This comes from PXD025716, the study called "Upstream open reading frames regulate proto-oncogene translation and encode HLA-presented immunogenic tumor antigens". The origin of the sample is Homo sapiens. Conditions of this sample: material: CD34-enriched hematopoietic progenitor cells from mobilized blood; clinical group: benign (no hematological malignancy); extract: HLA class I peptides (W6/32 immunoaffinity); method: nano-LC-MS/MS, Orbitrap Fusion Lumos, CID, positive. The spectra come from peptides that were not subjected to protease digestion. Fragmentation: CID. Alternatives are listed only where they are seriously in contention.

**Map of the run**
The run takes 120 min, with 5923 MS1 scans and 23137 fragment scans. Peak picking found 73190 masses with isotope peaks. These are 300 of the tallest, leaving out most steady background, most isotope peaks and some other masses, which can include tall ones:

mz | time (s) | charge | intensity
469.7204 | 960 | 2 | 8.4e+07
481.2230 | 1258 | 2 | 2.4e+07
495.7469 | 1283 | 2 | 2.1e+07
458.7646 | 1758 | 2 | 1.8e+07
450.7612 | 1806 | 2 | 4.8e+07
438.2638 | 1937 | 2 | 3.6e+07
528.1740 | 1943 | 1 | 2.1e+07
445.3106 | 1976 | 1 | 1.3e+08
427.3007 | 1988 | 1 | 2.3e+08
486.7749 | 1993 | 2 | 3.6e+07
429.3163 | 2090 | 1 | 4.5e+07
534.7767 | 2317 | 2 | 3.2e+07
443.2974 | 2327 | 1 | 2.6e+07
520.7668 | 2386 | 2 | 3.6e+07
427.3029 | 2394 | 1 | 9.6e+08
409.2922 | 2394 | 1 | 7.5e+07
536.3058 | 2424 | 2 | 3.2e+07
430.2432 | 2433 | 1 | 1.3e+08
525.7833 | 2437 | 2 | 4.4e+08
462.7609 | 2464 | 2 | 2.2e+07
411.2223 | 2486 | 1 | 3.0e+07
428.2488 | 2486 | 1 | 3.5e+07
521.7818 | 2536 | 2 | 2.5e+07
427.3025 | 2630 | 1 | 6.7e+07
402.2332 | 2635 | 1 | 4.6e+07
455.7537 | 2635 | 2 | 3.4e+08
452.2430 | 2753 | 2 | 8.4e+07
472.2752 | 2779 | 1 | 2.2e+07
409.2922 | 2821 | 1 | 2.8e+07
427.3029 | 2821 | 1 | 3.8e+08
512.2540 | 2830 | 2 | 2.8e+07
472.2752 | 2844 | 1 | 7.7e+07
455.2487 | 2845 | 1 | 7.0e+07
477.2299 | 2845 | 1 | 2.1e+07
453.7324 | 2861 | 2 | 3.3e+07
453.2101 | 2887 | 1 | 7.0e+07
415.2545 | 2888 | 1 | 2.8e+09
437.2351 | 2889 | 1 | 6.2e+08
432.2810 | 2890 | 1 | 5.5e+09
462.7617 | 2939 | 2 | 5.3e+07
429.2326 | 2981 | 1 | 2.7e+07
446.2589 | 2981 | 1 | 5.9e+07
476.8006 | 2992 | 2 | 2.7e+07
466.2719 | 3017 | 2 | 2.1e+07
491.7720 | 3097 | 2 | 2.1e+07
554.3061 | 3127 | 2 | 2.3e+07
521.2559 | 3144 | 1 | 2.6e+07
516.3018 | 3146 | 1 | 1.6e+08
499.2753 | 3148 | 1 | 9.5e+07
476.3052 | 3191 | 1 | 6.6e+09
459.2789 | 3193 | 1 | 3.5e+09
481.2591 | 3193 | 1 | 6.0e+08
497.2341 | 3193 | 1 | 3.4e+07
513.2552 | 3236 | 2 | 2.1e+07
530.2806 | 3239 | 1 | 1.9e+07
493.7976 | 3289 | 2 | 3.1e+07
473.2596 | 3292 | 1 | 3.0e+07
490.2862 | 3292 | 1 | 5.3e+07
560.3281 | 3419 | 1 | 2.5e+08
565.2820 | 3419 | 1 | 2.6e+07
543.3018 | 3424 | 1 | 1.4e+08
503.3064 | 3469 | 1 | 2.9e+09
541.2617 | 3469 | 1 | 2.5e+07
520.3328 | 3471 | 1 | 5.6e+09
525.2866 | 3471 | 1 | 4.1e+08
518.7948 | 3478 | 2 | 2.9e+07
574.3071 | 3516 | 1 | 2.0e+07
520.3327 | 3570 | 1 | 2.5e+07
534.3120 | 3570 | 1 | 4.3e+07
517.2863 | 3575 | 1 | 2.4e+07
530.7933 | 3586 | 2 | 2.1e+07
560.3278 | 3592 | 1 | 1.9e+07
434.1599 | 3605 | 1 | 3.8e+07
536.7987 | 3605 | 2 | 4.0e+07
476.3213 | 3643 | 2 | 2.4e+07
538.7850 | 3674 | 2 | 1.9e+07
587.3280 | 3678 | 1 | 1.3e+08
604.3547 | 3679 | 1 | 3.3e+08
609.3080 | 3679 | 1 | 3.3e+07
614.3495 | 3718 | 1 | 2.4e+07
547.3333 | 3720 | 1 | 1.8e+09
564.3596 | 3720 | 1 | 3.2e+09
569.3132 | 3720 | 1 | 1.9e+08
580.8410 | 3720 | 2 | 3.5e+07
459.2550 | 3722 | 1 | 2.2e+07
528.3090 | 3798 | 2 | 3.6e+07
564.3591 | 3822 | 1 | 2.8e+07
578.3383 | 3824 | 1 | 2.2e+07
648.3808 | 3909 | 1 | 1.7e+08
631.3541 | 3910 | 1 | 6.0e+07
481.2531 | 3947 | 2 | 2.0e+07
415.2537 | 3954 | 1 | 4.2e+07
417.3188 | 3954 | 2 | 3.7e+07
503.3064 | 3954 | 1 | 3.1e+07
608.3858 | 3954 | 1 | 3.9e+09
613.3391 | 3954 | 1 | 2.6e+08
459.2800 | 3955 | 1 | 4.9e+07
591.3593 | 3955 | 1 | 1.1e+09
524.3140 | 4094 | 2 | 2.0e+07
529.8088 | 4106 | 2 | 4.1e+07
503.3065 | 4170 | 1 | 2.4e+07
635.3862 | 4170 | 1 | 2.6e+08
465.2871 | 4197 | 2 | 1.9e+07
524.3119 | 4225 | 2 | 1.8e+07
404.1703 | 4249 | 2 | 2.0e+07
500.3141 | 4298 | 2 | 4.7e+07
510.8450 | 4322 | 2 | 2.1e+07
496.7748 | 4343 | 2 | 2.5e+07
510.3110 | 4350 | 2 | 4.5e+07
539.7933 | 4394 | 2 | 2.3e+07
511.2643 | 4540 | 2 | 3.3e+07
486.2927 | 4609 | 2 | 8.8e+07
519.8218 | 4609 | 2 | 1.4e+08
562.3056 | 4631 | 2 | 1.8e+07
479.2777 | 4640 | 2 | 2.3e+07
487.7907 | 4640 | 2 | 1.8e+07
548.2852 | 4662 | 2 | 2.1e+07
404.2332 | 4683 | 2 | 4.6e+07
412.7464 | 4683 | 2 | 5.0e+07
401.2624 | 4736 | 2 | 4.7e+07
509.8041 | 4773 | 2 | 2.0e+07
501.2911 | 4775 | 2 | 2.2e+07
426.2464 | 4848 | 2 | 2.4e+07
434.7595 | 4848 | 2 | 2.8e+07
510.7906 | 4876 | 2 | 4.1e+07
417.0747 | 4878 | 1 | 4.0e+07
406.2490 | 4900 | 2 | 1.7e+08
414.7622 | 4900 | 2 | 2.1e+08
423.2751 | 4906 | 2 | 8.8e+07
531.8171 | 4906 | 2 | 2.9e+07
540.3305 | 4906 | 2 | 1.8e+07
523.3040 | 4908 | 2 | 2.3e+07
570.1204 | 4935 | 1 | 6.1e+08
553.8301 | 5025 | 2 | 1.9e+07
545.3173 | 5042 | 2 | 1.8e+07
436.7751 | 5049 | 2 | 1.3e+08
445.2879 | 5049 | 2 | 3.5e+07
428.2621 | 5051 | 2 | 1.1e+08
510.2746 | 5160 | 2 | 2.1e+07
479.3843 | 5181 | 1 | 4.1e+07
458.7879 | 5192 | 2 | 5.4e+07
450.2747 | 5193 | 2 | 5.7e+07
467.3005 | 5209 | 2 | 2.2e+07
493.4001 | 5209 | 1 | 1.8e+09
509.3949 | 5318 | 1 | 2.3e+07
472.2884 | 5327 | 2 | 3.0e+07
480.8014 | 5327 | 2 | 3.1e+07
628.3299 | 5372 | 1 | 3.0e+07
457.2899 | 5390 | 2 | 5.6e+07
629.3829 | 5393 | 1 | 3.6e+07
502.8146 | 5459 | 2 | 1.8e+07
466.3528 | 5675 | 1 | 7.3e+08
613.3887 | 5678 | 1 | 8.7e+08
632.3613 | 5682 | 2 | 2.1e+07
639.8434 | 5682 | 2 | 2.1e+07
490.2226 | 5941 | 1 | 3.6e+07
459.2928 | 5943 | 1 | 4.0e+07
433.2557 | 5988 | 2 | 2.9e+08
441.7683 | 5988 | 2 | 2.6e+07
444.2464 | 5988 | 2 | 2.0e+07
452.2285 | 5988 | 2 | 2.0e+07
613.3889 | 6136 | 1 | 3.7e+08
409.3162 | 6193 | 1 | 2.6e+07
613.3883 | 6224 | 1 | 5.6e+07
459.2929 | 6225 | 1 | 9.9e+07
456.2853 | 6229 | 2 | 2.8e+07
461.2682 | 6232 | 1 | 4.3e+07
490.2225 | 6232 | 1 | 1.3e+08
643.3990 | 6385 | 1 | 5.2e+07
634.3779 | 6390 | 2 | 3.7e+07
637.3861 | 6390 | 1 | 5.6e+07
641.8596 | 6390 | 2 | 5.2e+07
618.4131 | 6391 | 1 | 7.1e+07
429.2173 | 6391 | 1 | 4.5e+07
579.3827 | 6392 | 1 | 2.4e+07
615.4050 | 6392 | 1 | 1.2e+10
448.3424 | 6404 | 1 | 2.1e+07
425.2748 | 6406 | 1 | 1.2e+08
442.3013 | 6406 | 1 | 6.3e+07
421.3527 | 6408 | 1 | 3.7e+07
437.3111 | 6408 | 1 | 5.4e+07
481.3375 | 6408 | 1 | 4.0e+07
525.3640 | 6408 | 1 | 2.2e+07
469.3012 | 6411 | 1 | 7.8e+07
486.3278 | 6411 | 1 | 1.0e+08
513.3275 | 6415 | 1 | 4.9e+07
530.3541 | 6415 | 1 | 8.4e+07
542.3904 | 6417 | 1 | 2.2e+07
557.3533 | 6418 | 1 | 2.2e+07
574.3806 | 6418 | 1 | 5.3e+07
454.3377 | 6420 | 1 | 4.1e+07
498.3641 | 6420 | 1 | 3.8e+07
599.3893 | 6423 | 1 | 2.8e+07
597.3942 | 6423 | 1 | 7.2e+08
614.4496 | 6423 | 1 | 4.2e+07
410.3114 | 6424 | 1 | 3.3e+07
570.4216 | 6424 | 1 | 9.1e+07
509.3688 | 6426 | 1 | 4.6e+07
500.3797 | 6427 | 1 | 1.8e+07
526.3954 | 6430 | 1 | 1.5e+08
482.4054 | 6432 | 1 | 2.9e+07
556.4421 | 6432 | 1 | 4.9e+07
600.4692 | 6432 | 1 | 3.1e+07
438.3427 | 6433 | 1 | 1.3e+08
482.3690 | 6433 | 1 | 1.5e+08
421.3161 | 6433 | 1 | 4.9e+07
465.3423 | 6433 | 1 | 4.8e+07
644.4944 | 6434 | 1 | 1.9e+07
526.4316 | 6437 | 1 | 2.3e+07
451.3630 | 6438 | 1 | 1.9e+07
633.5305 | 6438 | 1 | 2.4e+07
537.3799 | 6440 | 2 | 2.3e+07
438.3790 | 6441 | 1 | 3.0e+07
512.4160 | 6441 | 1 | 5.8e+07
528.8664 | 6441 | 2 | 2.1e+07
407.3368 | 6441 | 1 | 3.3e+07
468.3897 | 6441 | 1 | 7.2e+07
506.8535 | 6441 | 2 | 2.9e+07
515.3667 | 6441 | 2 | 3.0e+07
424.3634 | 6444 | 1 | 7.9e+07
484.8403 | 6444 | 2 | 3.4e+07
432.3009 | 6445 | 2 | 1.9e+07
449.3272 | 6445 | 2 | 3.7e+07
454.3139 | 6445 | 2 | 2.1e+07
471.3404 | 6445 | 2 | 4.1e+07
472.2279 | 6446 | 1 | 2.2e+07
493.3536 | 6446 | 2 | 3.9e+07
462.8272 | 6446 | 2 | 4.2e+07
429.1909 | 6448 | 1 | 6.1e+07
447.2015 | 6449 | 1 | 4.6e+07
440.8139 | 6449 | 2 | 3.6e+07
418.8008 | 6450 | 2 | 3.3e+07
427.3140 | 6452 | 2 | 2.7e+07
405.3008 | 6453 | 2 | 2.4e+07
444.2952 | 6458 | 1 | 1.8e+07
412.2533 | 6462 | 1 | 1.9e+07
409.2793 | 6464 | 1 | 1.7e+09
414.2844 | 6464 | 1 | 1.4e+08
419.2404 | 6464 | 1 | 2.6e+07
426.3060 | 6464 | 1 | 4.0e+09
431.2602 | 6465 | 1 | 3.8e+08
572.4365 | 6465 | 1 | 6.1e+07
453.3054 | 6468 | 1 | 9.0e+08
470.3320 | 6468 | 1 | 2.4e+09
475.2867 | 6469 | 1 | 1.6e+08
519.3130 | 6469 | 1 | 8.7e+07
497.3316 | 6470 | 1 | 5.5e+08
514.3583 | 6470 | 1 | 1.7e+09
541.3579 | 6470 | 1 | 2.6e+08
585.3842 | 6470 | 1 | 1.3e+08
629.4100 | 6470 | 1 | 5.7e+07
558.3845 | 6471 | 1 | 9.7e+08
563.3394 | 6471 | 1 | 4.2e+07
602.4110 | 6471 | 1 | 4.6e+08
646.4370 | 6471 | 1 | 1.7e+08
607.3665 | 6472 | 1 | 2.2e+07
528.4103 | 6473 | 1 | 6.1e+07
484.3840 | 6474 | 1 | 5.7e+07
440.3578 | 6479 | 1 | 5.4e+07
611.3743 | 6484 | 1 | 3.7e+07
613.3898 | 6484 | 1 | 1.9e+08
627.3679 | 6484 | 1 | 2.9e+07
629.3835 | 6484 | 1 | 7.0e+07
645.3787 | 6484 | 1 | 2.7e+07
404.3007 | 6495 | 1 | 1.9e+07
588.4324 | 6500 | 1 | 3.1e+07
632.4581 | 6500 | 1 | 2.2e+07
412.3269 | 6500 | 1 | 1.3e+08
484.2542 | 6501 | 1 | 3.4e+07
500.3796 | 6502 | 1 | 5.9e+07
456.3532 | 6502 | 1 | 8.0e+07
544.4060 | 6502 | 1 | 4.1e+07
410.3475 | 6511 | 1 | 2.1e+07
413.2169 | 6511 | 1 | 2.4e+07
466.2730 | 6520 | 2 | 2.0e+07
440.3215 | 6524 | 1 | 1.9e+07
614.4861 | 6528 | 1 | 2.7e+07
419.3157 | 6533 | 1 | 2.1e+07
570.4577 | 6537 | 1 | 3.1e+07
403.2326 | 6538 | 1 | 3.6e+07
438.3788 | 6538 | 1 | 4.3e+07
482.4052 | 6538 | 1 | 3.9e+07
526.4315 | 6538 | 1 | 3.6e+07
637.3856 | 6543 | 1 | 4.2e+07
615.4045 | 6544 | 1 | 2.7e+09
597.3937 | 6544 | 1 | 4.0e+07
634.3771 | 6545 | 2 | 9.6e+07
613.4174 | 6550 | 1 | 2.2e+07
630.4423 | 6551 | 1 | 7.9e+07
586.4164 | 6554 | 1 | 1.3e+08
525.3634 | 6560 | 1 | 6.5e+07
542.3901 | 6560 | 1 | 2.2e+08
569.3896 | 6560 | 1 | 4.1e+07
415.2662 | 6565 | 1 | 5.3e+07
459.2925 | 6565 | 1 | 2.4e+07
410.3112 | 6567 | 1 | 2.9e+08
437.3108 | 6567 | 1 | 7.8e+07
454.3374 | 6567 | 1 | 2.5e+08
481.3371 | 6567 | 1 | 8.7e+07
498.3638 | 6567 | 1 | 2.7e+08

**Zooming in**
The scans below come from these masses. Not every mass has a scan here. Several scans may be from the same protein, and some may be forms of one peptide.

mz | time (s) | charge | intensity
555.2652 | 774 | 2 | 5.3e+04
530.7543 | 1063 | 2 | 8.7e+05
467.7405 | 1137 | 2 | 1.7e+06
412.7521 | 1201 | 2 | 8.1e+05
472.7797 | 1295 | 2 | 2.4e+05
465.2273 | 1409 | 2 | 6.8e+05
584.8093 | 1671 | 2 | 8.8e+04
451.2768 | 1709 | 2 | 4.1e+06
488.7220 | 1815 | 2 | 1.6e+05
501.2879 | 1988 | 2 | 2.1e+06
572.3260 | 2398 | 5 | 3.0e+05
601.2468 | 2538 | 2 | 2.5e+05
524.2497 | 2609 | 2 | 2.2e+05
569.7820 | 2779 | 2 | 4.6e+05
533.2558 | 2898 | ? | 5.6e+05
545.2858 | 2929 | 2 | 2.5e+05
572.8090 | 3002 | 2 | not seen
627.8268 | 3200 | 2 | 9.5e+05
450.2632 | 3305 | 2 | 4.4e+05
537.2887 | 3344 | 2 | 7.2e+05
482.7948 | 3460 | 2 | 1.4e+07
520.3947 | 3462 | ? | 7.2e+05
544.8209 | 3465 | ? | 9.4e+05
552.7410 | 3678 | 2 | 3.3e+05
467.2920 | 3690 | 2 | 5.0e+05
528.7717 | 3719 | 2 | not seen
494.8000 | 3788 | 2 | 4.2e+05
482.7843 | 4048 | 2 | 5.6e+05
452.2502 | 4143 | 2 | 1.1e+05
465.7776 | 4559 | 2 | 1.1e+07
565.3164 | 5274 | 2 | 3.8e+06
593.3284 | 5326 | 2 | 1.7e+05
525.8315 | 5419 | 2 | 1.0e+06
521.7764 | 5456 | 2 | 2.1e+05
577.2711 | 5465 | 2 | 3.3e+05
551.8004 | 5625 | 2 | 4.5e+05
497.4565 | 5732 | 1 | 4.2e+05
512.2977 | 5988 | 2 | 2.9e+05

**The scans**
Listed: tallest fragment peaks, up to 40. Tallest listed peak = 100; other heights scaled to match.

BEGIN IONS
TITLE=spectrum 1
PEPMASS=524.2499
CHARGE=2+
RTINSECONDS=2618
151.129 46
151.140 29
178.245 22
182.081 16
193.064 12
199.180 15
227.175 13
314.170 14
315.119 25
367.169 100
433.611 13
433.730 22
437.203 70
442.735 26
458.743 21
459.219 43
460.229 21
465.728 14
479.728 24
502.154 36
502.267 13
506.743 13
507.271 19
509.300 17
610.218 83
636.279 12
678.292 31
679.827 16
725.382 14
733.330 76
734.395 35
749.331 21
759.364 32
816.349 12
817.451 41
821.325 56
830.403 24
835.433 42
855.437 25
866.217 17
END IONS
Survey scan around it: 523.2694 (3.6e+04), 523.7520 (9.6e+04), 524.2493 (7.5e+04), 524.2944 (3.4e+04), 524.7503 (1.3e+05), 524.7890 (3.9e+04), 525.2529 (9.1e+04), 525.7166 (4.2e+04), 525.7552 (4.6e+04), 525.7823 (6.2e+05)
Top hit: ILNEHTFCA
Estimated probability: 0.90
Identified fragments:
193.06: y2
199.18: a2
227.18: b2
479.73: b8^2
821.33: y7
855.44: b7

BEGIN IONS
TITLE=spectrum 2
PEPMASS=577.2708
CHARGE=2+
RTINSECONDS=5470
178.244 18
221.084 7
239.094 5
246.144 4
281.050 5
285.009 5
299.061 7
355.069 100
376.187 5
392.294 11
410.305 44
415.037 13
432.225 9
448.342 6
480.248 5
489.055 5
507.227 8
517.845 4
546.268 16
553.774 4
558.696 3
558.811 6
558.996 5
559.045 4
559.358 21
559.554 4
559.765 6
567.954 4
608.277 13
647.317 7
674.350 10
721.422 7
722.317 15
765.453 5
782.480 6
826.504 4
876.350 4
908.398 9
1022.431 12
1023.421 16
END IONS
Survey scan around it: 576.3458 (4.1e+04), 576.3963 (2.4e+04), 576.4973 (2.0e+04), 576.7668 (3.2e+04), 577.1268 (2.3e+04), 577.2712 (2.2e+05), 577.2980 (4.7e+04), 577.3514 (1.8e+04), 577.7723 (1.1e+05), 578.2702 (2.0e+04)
Top hit: FLDMTNWNL
Estimated probability: 0.99
Identified fragments:
246.14: y2
376.19: b3
432.23: y3
507.23: b4
546.27: y4
608.28: b5
647.32: y5
722.32: b6
876.35: y7-NH3
908.40: b7
1022.43: b8

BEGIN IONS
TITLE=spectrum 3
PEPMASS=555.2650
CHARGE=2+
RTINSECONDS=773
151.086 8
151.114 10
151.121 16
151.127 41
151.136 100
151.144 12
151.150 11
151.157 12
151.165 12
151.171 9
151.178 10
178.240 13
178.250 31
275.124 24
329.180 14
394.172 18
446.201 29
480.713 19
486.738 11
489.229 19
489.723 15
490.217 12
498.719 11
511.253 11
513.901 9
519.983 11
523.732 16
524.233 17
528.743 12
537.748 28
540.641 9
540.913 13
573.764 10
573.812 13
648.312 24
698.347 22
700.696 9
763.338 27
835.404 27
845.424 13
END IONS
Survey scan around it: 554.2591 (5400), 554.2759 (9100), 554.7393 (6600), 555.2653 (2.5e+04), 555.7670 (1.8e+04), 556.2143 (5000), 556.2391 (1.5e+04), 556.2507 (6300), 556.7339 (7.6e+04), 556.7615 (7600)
Top hit: HHHHVDQSL
Estimated probability: 0.99
Identified fragments:
275.12: b2
329.18: y3-H2O
394.17: b3-H2O
446.20: b7^2
480.71: b8-H2O^2
486.74: y8^2
489.72: b8^2
511.25: internal-HHHV
648.31: b5
698.35: y6
763.34: b6
835.40: y7

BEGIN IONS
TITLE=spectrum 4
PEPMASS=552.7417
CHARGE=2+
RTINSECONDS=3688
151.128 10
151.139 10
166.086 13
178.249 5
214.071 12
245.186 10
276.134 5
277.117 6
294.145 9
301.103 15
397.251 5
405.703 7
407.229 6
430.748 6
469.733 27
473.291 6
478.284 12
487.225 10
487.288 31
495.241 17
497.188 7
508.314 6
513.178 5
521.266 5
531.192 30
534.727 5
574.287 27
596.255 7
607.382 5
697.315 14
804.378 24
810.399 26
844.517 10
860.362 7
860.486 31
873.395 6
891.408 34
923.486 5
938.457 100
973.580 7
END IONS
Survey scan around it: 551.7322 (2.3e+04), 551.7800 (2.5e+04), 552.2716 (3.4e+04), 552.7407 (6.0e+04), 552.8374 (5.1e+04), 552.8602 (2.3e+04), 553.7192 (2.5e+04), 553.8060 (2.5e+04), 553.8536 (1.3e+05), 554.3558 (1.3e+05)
Top hit: unidentified

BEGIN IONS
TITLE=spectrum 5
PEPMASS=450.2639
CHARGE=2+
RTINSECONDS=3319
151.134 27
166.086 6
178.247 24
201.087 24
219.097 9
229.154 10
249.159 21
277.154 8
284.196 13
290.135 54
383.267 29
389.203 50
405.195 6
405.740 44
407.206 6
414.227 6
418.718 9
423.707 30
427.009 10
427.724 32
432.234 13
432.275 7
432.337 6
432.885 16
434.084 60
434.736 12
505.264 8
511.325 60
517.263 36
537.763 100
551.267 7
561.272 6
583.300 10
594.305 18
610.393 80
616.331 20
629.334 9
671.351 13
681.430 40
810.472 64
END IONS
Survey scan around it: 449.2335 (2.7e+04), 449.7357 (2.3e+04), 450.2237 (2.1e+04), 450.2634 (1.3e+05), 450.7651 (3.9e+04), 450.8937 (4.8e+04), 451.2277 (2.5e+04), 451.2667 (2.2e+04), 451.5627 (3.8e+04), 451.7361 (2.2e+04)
Top hit: ALVVQVAEA
Estimated probability: 0.99
Identified fragments:
201.09: y2-H2O
219.10: y2
284.20: b3
290.14: y3
383.27: b4
389.20: y4
511.33: b5
517.26: y5
610.39: b6
616.33: y6
681.43: b7
810.47: b8

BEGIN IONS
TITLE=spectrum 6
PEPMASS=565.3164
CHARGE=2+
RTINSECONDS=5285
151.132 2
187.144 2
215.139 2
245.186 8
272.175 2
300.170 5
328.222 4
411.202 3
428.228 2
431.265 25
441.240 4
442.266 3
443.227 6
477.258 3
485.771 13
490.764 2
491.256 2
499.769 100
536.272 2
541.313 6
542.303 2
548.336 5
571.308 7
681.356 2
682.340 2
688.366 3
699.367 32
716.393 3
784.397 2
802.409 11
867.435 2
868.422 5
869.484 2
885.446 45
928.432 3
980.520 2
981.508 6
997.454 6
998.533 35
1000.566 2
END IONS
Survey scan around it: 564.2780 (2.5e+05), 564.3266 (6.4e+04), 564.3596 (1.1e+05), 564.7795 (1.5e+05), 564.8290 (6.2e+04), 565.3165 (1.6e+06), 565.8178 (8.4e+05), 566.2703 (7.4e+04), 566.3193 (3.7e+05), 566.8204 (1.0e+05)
Top hit: TLINEQWLL
Estimated probability: 0.99
Identified fragments:
187.14: a2
215.14: b2
245.19: y2
272.18: internal-WL-CO
300.17: internal-WL
328.22: b3
428.23: internal-QWL
431.27: y3
442.27: b4
541.31: y4-H2O
542.30: y4-NH3
571.31: b5
681.36: b6-H2O
682.34: b6-NH3
688.37: y5
699.37: b6
784.40: y6-H2O
802.41: y6
867.44: b7-H2O
868.42: b7-NH3
885.45: b7
980.52: b8-H2O
981.51: b8-NH3
998.53: b8

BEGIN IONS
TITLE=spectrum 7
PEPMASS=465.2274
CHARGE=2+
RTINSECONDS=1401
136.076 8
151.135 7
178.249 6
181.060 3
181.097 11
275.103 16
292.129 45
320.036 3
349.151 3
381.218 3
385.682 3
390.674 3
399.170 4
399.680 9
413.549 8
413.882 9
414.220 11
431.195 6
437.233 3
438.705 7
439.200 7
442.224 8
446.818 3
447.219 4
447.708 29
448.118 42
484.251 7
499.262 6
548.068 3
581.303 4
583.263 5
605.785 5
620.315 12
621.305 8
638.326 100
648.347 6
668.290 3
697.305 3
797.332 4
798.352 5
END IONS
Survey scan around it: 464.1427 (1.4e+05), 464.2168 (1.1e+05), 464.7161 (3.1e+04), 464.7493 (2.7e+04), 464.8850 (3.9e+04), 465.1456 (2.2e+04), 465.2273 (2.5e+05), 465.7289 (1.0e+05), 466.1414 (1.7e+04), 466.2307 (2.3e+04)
Top hit: YQGPHNTL
Estimated probability: 0.99
Identified fragments:
136.08: imm Y
275.10: b2-NH3
292.13: b2
349.15: b3
390.67: b7-H2O^2
399.68: b7^2
484.25: y4
581.30: y5
583.26: b5
620.32: y6-H2O
621.31: y6-NH3
638.33: y6
697.31: b6
798.35: b7

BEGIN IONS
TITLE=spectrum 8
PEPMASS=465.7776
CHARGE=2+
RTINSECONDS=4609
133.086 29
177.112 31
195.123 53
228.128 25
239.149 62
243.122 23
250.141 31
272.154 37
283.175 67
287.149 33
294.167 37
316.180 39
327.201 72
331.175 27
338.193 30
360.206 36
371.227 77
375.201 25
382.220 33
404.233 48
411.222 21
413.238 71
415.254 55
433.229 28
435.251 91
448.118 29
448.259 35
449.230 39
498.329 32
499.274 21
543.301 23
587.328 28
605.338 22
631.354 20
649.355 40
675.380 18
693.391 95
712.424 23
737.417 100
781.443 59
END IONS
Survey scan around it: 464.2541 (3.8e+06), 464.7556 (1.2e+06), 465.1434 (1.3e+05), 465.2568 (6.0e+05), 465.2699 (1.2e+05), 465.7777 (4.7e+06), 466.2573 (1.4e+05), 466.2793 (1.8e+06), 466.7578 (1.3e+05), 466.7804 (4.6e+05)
Top hit: LLIGTDVSL
Estimated probability: 0.90
Identified fragments:
433.23: y4
498.33: b5
712.42: b7
781.44: b8-H2O

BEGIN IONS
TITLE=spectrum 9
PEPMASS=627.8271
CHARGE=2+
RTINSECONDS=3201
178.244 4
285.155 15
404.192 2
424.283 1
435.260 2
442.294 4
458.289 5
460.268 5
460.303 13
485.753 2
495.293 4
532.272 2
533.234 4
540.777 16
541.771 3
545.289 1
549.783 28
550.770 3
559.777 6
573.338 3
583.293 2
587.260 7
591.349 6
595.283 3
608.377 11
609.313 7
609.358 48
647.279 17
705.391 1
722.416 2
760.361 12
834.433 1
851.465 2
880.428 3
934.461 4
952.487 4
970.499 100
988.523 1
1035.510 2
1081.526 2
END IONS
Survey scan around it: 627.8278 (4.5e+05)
Top hit: GVQPILNEHTF
Estimated probability: 0.99
Identified fragments:
285.16: b3
404.19: y3
485.75: y8^2
495.29: b5
533.23: y4
540.78: y9-H2O^2
545.29: b10^2
549.78: y9^2
591.35: b6-NH3
608.38: b6
647.28: y5
705.39: b7-NH3
722.42: b7
760.36: y6
834.43: b8-NH3
851.47: b8
952.49: y8-H2O
970.50: y8
988.52: b9
1081.53: y9-NH3

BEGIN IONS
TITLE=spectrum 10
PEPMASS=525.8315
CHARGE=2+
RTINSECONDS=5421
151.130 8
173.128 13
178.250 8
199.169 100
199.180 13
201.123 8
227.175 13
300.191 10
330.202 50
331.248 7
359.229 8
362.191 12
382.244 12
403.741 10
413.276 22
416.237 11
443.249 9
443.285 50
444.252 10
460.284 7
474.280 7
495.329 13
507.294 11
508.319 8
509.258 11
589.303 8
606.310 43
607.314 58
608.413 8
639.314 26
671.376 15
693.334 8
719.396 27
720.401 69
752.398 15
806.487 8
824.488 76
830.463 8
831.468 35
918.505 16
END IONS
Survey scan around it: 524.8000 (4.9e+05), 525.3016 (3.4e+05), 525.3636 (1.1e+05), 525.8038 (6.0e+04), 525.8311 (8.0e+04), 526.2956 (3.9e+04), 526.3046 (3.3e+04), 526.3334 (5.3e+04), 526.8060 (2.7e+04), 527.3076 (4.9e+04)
Top hit: LLSEILHLL
Estimated probability: 0.99
Identified fragments:
199.18: a2
227.18: b2
382.24: y3
403.74: b7^2
443.25: b4
460.28: b8^2
495.33: y4
608.41: y5
824.49: y7
Probable second peptide in the scan: SIIEYLPTL (2+, m/z 524.80): b2 201.12, y3 330.20, y4 443.29, b5 606.31, b6 719.40

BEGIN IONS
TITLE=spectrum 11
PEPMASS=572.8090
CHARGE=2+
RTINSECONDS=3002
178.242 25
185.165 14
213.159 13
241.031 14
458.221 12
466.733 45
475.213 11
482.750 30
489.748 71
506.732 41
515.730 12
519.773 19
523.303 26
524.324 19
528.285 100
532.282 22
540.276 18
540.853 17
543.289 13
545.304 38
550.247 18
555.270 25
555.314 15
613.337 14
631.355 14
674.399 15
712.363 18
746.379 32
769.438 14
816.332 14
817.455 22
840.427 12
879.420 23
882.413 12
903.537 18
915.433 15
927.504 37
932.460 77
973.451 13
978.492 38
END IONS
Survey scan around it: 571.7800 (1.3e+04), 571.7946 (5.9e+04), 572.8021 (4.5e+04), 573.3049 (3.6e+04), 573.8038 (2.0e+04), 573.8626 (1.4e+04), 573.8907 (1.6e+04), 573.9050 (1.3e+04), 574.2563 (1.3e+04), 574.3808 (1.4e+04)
Top hit: VLWDVRSAQA
Estimated probability: 0.99
Identified fragments:
185.17: a2
213.16: b2
458.22: y8-NH3^2
466.73: y8^2
519.77: b9-NH3^2
528.29: b9^2
532.28: y5
613.34: b5
631.36: y6
746.38: y7
769.44: b6
915.43: y8-NH3
927.50: b8
932.46: y8

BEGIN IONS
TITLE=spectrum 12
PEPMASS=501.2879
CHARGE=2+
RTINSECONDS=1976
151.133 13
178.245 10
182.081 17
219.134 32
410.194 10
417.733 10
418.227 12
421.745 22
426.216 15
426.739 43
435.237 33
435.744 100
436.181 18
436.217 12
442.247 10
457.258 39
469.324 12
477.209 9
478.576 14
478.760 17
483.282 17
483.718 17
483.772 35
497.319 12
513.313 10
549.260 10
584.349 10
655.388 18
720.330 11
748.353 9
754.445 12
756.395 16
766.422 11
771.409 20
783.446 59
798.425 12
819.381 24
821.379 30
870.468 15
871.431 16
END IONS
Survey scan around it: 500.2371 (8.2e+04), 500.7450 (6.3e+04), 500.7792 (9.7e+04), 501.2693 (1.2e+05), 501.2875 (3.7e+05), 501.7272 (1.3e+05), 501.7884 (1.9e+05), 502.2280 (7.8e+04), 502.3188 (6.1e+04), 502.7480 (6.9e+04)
Top hit: QRIVSAQSL
Estimated probability: 0.90
Identified fragments:
219.13: y2
418.23: y4
426.74: b8-H2O^2
435.74: b8^2
469.32: a4
497.32: b4
584.35: b5
655.39: b6
766.42: b7-NH3
783.45: b7
870.47: b8

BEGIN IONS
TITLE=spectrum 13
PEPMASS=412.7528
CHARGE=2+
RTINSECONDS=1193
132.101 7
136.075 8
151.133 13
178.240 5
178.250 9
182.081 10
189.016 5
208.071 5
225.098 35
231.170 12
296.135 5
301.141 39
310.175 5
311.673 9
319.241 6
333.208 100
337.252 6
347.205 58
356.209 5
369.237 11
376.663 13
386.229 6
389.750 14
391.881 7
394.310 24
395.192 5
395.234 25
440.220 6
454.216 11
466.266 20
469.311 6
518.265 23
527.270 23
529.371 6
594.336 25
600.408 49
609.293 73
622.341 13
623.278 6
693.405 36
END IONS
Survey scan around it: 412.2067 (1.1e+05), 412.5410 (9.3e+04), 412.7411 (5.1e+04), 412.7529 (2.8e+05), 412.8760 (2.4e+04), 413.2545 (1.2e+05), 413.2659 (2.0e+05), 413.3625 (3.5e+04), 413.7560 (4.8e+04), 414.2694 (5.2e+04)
Top hit: SHAKGIVL
Estimated probability: 0.99
Identified fragments:
132.10: y1
225.10: b2
231.17: y2
296.14: b3
347.21: b7^2
369.24: y7^2
529.37: y5
594.34: b6
600.41: y6
693.41: b7

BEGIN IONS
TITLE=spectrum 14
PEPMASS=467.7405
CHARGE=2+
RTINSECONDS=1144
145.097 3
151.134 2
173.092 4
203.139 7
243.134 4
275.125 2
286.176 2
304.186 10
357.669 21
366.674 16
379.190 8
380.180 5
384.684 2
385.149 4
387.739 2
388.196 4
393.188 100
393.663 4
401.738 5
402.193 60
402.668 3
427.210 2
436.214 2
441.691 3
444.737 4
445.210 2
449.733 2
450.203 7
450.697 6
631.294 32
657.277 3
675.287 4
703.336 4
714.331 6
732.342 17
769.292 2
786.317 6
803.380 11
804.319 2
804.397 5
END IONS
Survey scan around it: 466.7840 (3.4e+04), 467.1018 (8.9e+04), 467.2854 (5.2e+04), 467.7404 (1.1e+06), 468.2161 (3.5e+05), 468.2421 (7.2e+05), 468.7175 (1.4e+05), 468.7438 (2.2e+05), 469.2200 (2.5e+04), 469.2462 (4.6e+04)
Top hit: HHEAGVTAL
Estimated probability: 0.99
Identified fragments:
145.10: internal-TA-CO
173.09: internal-TA
203.14: y2
275.13: b2
286.18: y3-H2O
304.19: y3
357.67: b7-H2O^2
366.67: b7^2
393.19: b8-H2O^2
402.19: b8^2
631.29: b6
714.33: b7-H2O
732.34: b7
803.38: b8

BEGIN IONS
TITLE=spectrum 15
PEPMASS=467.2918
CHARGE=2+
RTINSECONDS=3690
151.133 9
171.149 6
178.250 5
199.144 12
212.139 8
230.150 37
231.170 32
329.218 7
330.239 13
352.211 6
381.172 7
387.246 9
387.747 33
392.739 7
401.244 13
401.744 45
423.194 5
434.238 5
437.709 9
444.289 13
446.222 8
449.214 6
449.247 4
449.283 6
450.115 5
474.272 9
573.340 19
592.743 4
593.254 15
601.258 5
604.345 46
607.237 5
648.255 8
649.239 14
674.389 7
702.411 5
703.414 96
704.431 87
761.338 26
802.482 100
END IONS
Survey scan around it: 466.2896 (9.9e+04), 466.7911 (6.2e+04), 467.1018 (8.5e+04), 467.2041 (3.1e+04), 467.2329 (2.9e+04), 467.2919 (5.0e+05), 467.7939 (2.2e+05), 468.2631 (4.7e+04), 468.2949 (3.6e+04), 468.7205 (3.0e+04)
Top hit: TKFGGIVVL
Estimated probability: 0.99
Identified fragments:
171.15: internal-VV-CO
199.14: internal-VV
212.14: b2-H2O
230.15: b2
231.17: y2
330.24: y3
352.21: b7^2
392.74: b8-H2O^2
401.74: b8^2
434.24: b4
604.35: b6
703.41: b7
704.43: y7
802.48: b8

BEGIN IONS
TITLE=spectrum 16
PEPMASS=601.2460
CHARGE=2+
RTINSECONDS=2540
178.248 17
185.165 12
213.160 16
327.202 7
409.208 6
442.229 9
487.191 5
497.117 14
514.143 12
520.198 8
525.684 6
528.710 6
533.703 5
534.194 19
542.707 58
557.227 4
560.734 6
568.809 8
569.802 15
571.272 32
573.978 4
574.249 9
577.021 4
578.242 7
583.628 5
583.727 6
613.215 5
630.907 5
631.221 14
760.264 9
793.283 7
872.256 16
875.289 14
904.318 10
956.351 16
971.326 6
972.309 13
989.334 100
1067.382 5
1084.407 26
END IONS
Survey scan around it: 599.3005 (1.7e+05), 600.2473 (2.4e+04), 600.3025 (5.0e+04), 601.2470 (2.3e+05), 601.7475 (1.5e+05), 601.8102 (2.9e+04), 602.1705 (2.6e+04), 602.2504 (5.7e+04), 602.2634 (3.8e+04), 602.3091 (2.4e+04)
Top hit: no peptide assigned

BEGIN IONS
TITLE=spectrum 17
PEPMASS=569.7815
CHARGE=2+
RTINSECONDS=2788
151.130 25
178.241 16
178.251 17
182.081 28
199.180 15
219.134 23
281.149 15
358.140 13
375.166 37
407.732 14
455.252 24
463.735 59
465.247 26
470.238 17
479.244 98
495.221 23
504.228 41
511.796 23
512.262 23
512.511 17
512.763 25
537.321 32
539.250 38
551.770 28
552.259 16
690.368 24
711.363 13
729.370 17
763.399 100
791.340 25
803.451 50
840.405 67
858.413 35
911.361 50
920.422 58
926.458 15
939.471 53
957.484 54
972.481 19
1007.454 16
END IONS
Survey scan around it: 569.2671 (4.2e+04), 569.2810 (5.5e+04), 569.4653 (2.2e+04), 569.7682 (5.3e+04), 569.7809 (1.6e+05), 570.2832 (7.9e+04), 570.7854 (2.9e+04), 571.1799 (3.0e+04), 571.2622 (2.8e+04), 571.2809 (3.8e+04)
Top hit: EAMRIGAEVY
Estimated probability: 0.90
Identified fragments:
182.08: y1
281.15: y2
470.24: b9-H2O^2
479.24: b9^2
711.36: b7-H2O
729.37: b7
840.41: b8-H2O
858.41: b8
939.47: b9-H2O
957.48: b9

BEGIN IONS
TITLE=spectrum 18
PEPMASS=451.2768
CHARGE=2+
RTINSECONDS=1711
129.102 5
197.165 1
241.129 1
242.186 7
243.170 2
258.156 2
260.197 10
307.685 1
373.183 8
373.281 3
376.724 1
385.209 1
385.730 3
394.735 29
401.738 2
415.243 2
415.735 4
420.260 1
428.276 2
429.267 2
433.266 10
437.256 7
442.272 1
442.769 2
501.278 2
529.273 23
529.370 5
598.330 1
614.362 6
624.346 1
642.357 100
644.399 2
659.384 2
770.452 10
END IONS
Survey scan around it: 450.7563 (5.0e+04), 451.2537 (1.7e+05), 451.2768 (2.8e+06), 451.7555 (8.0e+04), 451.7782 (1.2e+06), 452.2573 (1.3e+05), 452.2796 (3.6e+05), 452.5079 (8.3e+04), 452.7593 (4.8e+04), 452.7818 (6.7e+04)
Top hit: TRDGVLKL
Estimated probability: 0.99
Identified fragments:
241.13: b2-NH3
242.19: y2-H2O
243.17: y2-NH3
258.16: b2
260.20: y2
373.18: b3
373.28: y3
376.72: b7-H2O^2
385.21: internal-DGVL
385.73: b7^2
442.27: p-H2O^2
501.28: a5
529.27: b5
529.37: y5
614.36: a6
624.35: b6-H2O
642.36: b6
644.40: y6
770.45: b7

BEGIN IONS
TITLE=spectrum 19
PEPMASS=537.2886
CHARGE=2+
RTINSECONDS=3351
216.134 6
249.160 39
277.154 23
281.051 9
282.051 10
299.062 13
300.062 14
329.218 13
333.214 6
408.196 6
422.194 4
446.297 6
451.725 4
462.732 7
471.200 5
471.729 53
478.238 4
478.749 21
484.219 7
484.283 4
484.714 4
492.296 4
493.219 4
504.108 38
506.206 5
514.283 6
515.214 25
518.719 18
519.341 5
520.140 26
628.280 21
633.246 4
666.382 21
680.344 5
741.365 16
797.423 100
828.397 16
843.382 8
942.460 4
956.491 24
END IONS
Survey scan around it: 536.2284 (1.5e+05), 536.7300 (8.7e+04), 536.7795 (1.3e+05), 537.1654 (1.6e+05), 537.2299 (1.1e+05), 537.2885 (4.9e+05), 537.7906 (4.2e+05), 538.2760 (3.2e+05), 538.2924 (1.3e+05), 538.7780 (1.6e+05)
Top hit: YIMGYISKV
Estimated probability: 0.99
Identified fragments:
216.13: internal-SK
249.16: a2
277.15: b2
329.22: internal-ISK
333.21: y3
408.20: b3
446.30: y4
478.75: b8^2
628.28: b5
666.38: y6
741.37: b6
797.42: y7
828.40: b7
956.49: b8

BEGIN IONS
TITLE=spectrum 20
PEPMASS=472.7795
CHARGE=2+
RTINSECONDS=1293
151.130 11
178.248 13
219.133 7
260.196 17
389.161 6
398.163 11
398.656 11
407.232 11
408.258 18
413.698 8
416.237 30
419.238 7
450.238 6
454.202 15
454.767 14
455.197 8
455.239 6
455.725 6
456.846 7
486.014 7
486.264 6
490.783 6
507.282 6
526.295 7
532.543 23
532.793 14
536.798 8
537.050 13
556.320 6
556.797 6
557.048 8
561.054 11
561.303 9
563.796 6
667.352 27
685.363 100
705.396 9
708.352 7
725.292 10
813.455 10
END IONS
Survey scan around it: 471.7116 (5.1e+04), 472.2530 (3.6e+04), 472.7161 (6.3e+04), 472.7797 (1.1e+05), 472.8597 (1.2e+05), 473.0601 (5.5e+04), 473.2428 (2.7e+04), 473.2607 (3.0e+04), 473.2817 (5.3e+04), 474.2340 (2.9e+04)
Top hit: ERTQGIKL
Estimated probability: 0.70
Alternative assignments: LRASQEKI (0.10); something else (0.20)
Identified fragments, taking the likeliest candidate:
260.20: y2
407.23: b7^2
408.26: y7^2
667.35: b6-H2O
685.36: b6
813.46: b7

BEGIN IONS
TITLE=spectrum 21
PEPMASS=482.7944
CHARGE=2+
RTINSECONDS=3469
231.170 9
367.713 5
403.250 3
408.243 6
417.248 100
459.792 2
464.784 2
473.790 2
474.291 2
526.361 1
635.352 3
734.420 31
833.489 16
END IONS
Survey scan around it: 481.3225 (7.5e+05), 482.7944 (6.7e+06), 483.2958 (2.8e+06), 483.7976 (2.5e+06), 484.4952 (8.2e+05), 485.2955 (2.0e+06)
Top hit: THSLPVVVI
Estimated probability: 0.99
Identified fragments:
231.17: y2
367.71: b7^2
408.24: b8-H2O^2
417.25: b8^2
473.79: p-H2O^2
526.36: y5
635.35: b6
734.42: b7
833.49: b8

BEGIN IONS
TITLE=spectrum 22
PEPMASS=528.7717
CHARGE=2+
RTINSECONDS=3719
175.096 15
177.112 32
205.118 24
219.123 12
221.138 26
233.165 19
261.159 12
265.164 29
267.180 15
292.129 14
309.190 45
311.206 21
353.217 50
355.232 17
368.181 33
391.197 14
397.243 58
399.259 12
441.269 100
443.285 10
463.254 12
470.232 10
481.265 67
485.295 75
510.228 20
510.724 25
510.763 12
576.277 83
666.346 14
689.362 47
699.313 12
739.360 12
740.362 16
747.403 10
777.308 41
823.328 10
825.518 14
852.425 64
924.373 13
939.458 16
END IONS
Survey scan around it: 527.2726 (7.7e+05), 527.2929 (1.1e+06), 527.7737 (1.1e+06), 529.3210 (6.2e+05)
Top hit: YQVGQLYSV
Estimated probability: 0.99
Identified fragments:
205.12: y2
292.13: b2
368.18: y3
391.20: b3
463.25: y4-H2O
481.27: y4
576.28: b5
666.35: y6
689.36: b6
747.40: y7-H2O
852.43: b7
939.46: b8

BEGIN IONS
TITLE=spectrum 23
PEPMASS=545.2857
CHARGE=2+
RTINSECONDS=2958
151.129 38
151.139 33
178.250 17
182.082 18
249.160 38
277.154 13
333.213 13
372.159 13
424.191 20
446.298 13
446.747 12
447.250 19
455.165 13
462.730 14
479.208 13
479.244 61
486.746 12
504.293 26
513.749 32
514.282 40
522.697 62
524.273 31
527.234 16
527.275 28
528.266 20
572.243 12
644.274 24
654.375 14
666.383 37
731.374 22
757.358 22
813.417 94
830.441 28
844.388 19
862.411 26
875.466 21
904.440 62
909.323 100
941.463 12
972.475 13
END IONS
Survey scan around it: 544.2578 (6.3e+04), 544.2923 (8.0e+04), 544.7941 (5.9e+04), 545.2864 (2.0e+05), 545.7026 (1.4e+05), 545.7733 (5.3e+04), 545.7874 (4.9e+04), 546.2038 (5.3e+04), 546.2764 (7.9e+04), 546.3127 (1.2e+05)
Compared with scan 19, this peptide measures about 15.99 Da heavier. Recurring here: that scan's b2, y3, y4 and y6. Shifted by that mass: scan 19's b3 to 424.19, b5 to 644.27, b6 to 757.36, b7 to 844.39, b8 to 972.48.
Top hit: YIM(ox)GYISKV
Estimated probability: 0.99
Identified fragments:
249.16: a2
277.15: b2
333.21: y3
424.19: b3
446.30: y4
486.75: b8^2
644.27: b5
666.38: y6
757.36: b6
813.42: y7
844.39: b7
972.48: b8

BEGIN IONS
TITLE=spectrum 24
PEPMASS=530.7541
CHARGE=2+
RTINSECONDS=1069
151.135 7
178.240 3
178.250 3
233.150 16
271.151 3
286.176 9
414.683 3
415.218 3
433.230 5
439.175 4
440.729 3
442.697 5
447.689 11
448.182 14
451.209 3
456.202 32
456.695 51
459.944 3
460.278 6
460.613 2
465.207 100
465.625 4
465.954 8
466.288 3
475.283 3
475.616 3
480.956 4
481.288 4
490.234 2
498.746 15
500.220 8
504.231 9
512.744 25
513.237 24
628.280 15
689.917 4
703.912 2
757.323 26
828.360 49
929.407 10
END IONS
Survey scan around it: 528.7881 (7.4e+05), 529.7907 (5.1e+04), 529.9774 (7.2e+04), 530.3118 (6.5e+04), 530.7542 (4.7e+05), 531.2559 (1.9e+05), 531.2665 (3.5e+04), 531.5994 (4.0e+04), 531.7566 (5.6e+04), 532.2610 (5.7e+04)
Top hit: NRNDQEATL
Estimated probability: 0.99
Identified fragments:
233.15: y2
271.15: b2
286.18: y3-H2O
414.68: b7^2
415.22: y4-H2O
433.23: y4
456.20: b8-H2O^2
456.70: b8-NH3^2
465.21: b8^2
500.22: b4
628.28: b5
757.32: b6
828.36: b7
929.41: b8

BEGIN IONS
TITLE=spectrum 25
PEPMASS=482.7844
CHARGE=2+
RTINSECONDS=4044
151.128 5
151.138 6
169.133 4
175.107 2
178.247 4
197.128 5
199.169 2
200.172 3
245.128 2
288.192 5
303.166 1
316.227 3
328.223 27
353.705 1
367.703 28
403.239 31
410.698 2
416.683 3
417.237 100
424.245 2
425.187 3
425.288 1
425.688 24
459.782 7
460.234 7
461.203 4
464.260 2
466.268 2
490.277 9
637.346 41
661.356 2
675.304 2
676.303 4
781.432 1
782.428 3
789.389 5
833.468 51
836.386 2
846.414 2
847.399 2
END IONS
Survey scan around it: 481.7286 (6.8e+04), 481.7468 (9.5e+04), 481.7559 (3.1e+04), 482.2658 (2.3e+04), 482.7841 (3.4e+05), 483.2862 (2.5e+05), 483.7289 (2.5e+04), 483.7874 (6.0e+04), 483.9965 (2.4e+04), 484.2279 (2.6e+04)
Top hit: YRGIFPVL
Estimated probability: 0.99
Identified fragments:
169.13: internal-PV-CO
197.13: internal-PV
245.13: internal-FP
328.22: y3
367.70: b6^2
417.24: b7^2
490.28: b4
637.35: b5
833.47: b7

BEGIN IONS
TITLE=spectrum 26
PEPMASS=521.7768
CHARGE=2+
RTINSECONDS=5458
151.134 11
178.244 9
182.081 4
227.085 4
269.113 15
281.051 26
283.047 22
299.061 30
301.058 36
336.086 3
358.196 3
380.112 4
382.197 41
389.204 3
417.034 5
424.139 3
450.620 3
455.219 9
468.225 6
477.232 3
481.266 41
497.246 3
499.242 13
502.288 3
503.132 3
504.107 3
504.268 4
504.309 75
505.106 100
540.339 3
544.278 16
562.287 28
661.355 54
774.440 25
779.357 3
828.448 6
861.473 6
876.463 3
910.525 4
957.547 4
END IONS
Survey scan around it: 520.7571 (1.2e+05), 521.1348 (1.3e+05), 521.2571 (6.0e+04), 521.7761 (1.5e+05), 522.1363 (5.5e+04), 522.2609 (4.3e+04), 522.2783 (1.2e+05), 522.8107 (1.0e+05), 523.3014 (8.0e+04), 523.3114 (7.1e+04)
Top hit: DVFTVVISY
Estimated probability: 0.99
Identified fragments:
182.08: y1
269.11: y2
382.20: y3
481.27: y4
544.28: b5-H2O
562.29: b5
661.36: b6
774.44: b7
828.45: y7
861.47: b8

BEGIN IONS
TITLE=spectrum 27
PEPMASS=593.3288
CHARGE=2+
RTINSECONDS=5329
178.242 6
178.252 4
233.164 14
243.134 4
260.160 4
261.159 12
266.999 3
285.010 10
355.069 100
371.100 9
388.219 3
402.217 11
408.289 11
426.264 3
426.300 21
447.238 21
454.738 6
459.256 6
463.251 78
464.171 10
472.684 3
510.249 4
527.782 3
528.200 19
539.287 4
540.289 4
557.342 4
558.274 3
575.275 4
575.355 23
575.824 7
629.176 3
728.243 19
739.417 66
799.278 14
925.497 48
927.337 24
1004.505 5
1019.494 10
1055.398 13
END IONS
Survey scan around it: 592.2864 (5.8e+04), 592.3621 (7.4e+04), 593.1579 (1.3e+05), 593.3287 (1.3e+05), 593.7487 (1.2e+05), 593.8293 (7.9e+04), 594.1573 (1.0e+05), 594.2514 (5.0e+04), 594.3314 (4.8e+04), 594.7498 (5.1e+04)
Top hit: FIWPM(ox)LIHI
Estimated probability: 0.90
Identified fragments:
233.16: a2
261.16: b2
447.24: b3
463.25: y7^2
527.78: b8^2
739.42: y6
925.50: y7

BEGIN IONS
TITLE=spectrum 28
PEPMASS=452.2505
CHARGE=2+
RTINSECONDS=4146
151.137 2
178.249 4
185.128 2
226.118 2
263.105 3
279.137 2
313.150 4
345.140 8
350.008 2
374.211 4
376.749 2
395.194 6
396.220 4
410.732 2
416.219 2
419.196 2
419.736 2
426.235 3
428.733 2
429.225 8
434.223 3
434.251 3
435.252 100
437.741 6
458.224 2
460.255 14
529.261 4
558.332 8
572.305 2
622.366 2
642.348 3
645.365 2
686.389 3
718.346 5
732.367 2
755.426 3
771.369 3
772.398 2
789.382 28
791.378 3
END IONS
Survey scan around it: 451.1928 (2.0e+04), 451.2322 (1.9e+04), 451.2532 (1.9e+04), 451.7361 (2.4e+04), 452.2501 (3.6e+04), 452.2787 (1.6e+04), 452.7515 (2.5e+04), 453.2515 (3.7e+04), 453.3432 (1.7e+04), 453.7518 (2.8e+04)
Top hit: ALFGAGPASI
Estimated probability: 0.90
Identified fragments:
185.13: b2
426.24: y5-H2O
460.26: b5
572.31: y7
772.40: b9

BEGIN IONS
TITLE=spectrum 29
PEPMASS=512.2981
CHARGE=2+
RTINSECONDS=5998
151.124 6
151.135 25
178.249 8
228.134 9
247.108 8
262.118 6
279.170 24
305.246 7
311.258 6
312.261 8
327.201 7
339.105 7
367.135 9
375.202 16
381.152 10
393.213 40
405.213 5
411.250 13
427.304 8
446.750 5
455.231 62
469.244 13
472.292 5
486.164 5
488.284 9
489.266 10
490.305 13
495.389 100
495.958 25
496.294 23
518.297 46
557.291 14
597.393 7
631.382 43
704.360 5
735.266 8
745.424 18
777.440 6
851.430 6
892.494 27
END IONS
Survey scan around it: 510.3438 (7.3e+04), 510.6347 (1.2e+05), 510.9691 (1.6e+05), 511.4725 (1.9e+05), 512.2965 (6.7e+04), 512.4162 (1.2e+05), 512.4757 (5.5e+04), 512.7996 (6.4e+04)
Top hit: FLSGIINFI
Estimated probability: 0.95
Identified fragments:
279.17: y2
375.20: y3-H2O
393.21: y3
405.21: b4
488.28: y4-H2O
489.27: y4-NH3
490.31: a5
518.30: b5
631.38: b6
745.42: b7
892.49: b8

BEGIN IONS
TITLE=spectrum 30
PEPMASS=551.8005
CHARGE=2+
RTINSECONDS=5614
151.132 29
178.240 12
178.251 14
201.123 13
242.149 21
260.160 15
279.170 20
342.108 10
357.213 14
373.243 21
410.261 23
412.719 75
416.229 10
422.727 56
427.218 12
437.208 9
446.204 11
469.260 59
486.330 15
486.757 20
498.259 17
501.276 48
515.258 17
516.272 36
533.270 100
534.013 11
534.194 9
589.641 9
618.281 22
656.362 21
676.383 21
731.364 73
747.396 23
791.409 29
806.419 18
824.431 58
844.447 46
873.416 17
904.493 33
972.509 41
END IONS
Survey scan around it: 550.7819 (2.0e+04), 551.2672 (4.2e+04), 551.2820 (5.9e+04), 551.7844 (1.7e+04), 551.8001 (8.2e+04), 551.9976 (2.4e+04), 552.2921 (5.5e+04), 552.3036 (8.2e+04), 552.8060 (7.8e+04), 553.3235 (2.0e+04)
Top hit: TPLDFLHIF
Estimated probability: 0.99
Identified fragments:
279.17: y2
412.72: b7^2
416.23: y3
427.22: b4
469.26: b8^2
501.28: y8^2
676.38: y5
791.41: y6
806.42: b7-H2O
824.43: b7
904.49: y7
Probable second peptide in the scan: M(ox)LDEILLQL (2+, m/z 552.30): y2 260.16, y3 373.24, y4 486.33, b5 618.28, b6 731.36, b7 844.45, b8 972.51

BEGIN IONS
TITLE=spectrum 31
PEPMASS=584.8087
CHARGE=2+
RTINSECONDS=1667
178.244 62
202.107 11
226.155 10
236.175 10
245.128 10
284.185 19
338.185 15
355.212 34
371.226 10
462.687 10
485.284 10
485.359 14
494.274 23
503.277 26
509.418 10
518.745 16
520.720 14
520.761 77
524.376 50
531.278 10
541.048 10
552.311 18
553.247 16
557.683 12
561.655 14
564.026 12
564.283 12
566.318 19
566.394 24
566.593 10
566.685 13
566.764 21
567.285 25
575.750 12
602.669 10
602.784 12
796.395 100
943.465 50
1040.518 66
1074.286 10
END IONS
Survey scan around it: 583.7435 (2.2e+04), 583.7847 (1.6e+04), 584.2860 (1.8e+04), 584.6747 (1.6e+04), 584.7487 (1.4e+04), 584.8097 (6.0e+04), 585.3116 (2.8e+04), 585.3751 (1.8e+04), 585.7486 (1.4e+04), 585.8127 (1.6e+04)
Top hit: KPFGNSISRY
Estimated probability: 0.99
Identified fragments:
226.16: b2
245.13: internal-PF
338.19: y2
355.21: b3-H2O
494.27: b9^2
520.76: y9^2
796.40: y7
943.47: y8
1040.52: y9

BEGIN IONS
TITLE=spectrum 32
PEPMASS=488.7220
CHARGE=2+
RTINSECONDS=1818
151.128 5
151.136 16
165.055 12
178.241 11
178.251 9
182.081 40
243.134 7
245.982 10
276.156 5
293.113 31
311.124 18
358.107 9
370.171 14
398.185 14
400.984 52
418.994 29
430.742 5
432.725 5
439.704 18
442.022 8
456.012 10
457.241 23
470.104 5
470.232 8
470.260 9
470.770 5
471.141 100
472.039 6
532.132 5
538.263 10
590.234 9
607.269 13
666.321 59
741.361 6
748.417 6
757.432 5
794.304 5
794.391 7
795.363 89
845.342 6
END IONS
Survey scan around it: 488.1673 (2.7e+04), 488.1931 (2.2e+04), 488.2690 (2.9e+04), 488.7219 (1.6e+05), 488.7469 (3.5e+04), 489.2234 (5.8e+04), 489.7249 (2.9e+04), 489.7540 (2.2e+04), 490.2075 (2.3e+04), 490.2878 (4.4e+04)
Top hit: NPASPAQEY
Estimated probability: 0.99
Identified fragments:
182.08: y1
293.11: y2-H2O
311.12: y2
370.17: b4
538.26: b6
607.27: y5
666.32: b7
795.36: b8

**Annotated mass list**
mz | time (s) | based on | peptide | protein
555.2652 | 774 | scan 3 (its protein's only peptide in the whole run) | HHHHVDQSL | PCNX1 (rests on one peptide)
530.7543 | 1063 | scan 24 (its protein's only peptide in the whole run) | NRNDQEATL | MAP4K1 (rests on one peptide)
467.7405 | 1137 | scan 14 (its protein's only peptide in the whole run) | HHEAGVTAL | ANKLE2 (rests on one peptide)
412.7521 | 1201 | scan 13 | SHAKGIVL | RPS23
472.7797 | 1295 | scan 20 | ERTQGIKL (uncertain) | PSME4, if the peptide is right
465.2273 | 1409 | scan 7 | YQGPHNTL | ITGA4
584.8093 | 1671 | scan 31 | KPFGNSISRY | LBR
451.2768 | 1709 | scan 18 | TRDGVLKL | CDK9
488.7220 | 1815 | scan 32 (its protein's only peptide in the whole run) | NPASPAQEY | PSTPIP1 (rests on one peptide)
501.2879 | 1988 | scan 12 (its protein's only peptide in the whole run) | QRIVSAQSL | TOMM20 (rests on one peptide)
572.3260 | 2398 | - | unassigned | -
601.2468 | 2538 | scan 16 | unassigned | -
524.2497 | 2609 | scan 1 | ILNEHTFCA | HP
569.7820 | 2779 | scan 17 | EAMRIGAEVY | ENO3 (or a close relative)
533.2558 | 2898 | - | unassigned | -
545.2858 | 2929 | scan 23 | YIM(ox)GYISKV | MYO1F
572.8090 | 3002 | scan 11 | VLWDVRSAQA | DCAF1
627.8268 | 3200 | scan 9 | GVQPILNEHTF | HP (or a close relative)
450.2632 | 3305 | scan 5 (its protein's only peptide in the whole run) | ALVVQVAEA | HEXB (rests on one peptide)
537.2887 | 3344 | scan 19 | YIMGYISKV | MYO1F
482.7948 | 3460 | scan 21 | THSLPVVVI | STAT3
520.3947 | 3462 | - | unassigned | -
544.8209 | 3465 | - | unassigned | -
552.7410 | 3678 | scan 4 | unassigned | -
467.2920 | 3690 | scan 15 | TKFGGIVVL | NPC1
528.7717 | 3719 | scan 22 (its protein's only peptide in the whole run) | YQVGQLYSV | PITPNB (or a close relative) (rests on one peptide)
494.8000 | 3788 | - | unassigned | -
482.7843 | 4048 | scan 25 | YRGIFPVL | PKM
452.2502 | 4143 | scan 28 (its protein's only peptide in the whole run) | ALFGAGPASI | DPYD (rests on one peptide)
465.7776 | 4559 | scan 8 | LLIGTDVSL | DCAF1
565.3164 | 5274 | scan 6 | TLINEQWLL | HP (or a close relative)
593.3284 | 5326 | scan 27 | FIWPM(ox)LIHI | DDX42
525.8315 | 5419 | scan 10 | LLSEILHLL | EIF4G3
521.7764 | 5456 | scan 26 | DVFTVVISY | NPC1
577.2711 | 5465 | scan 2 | FLDMTNWNL | ILRUN
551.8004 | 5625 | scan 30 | TPLDFLHIF | CCNI
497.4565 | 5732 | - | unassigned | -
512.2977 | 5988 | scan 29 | FLSGIINFI | NUF2

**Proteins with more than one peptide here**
- Scans 1, 6 and 9: 3 peptides of Haptoglobin (HP, P00738). These scans cover residues 190-198 and 329-341 of its 406 residues. 2 of the peptides could also come from a close relative.
- Scans 8 and 11: 2 peptides of DDB1- and CUL4-associated factor 1 (DCAF1, Q9Y4B6). These scans cover residues 821-829 and 1242-1251 of its 1507 residues.
- Scans 15 and 26: 2 peptides of NPC intracellular cholesterol transporter 1 (NPC1, O15118). These scans cover residues 620-628 and 1205-1213 of its 1278 residues.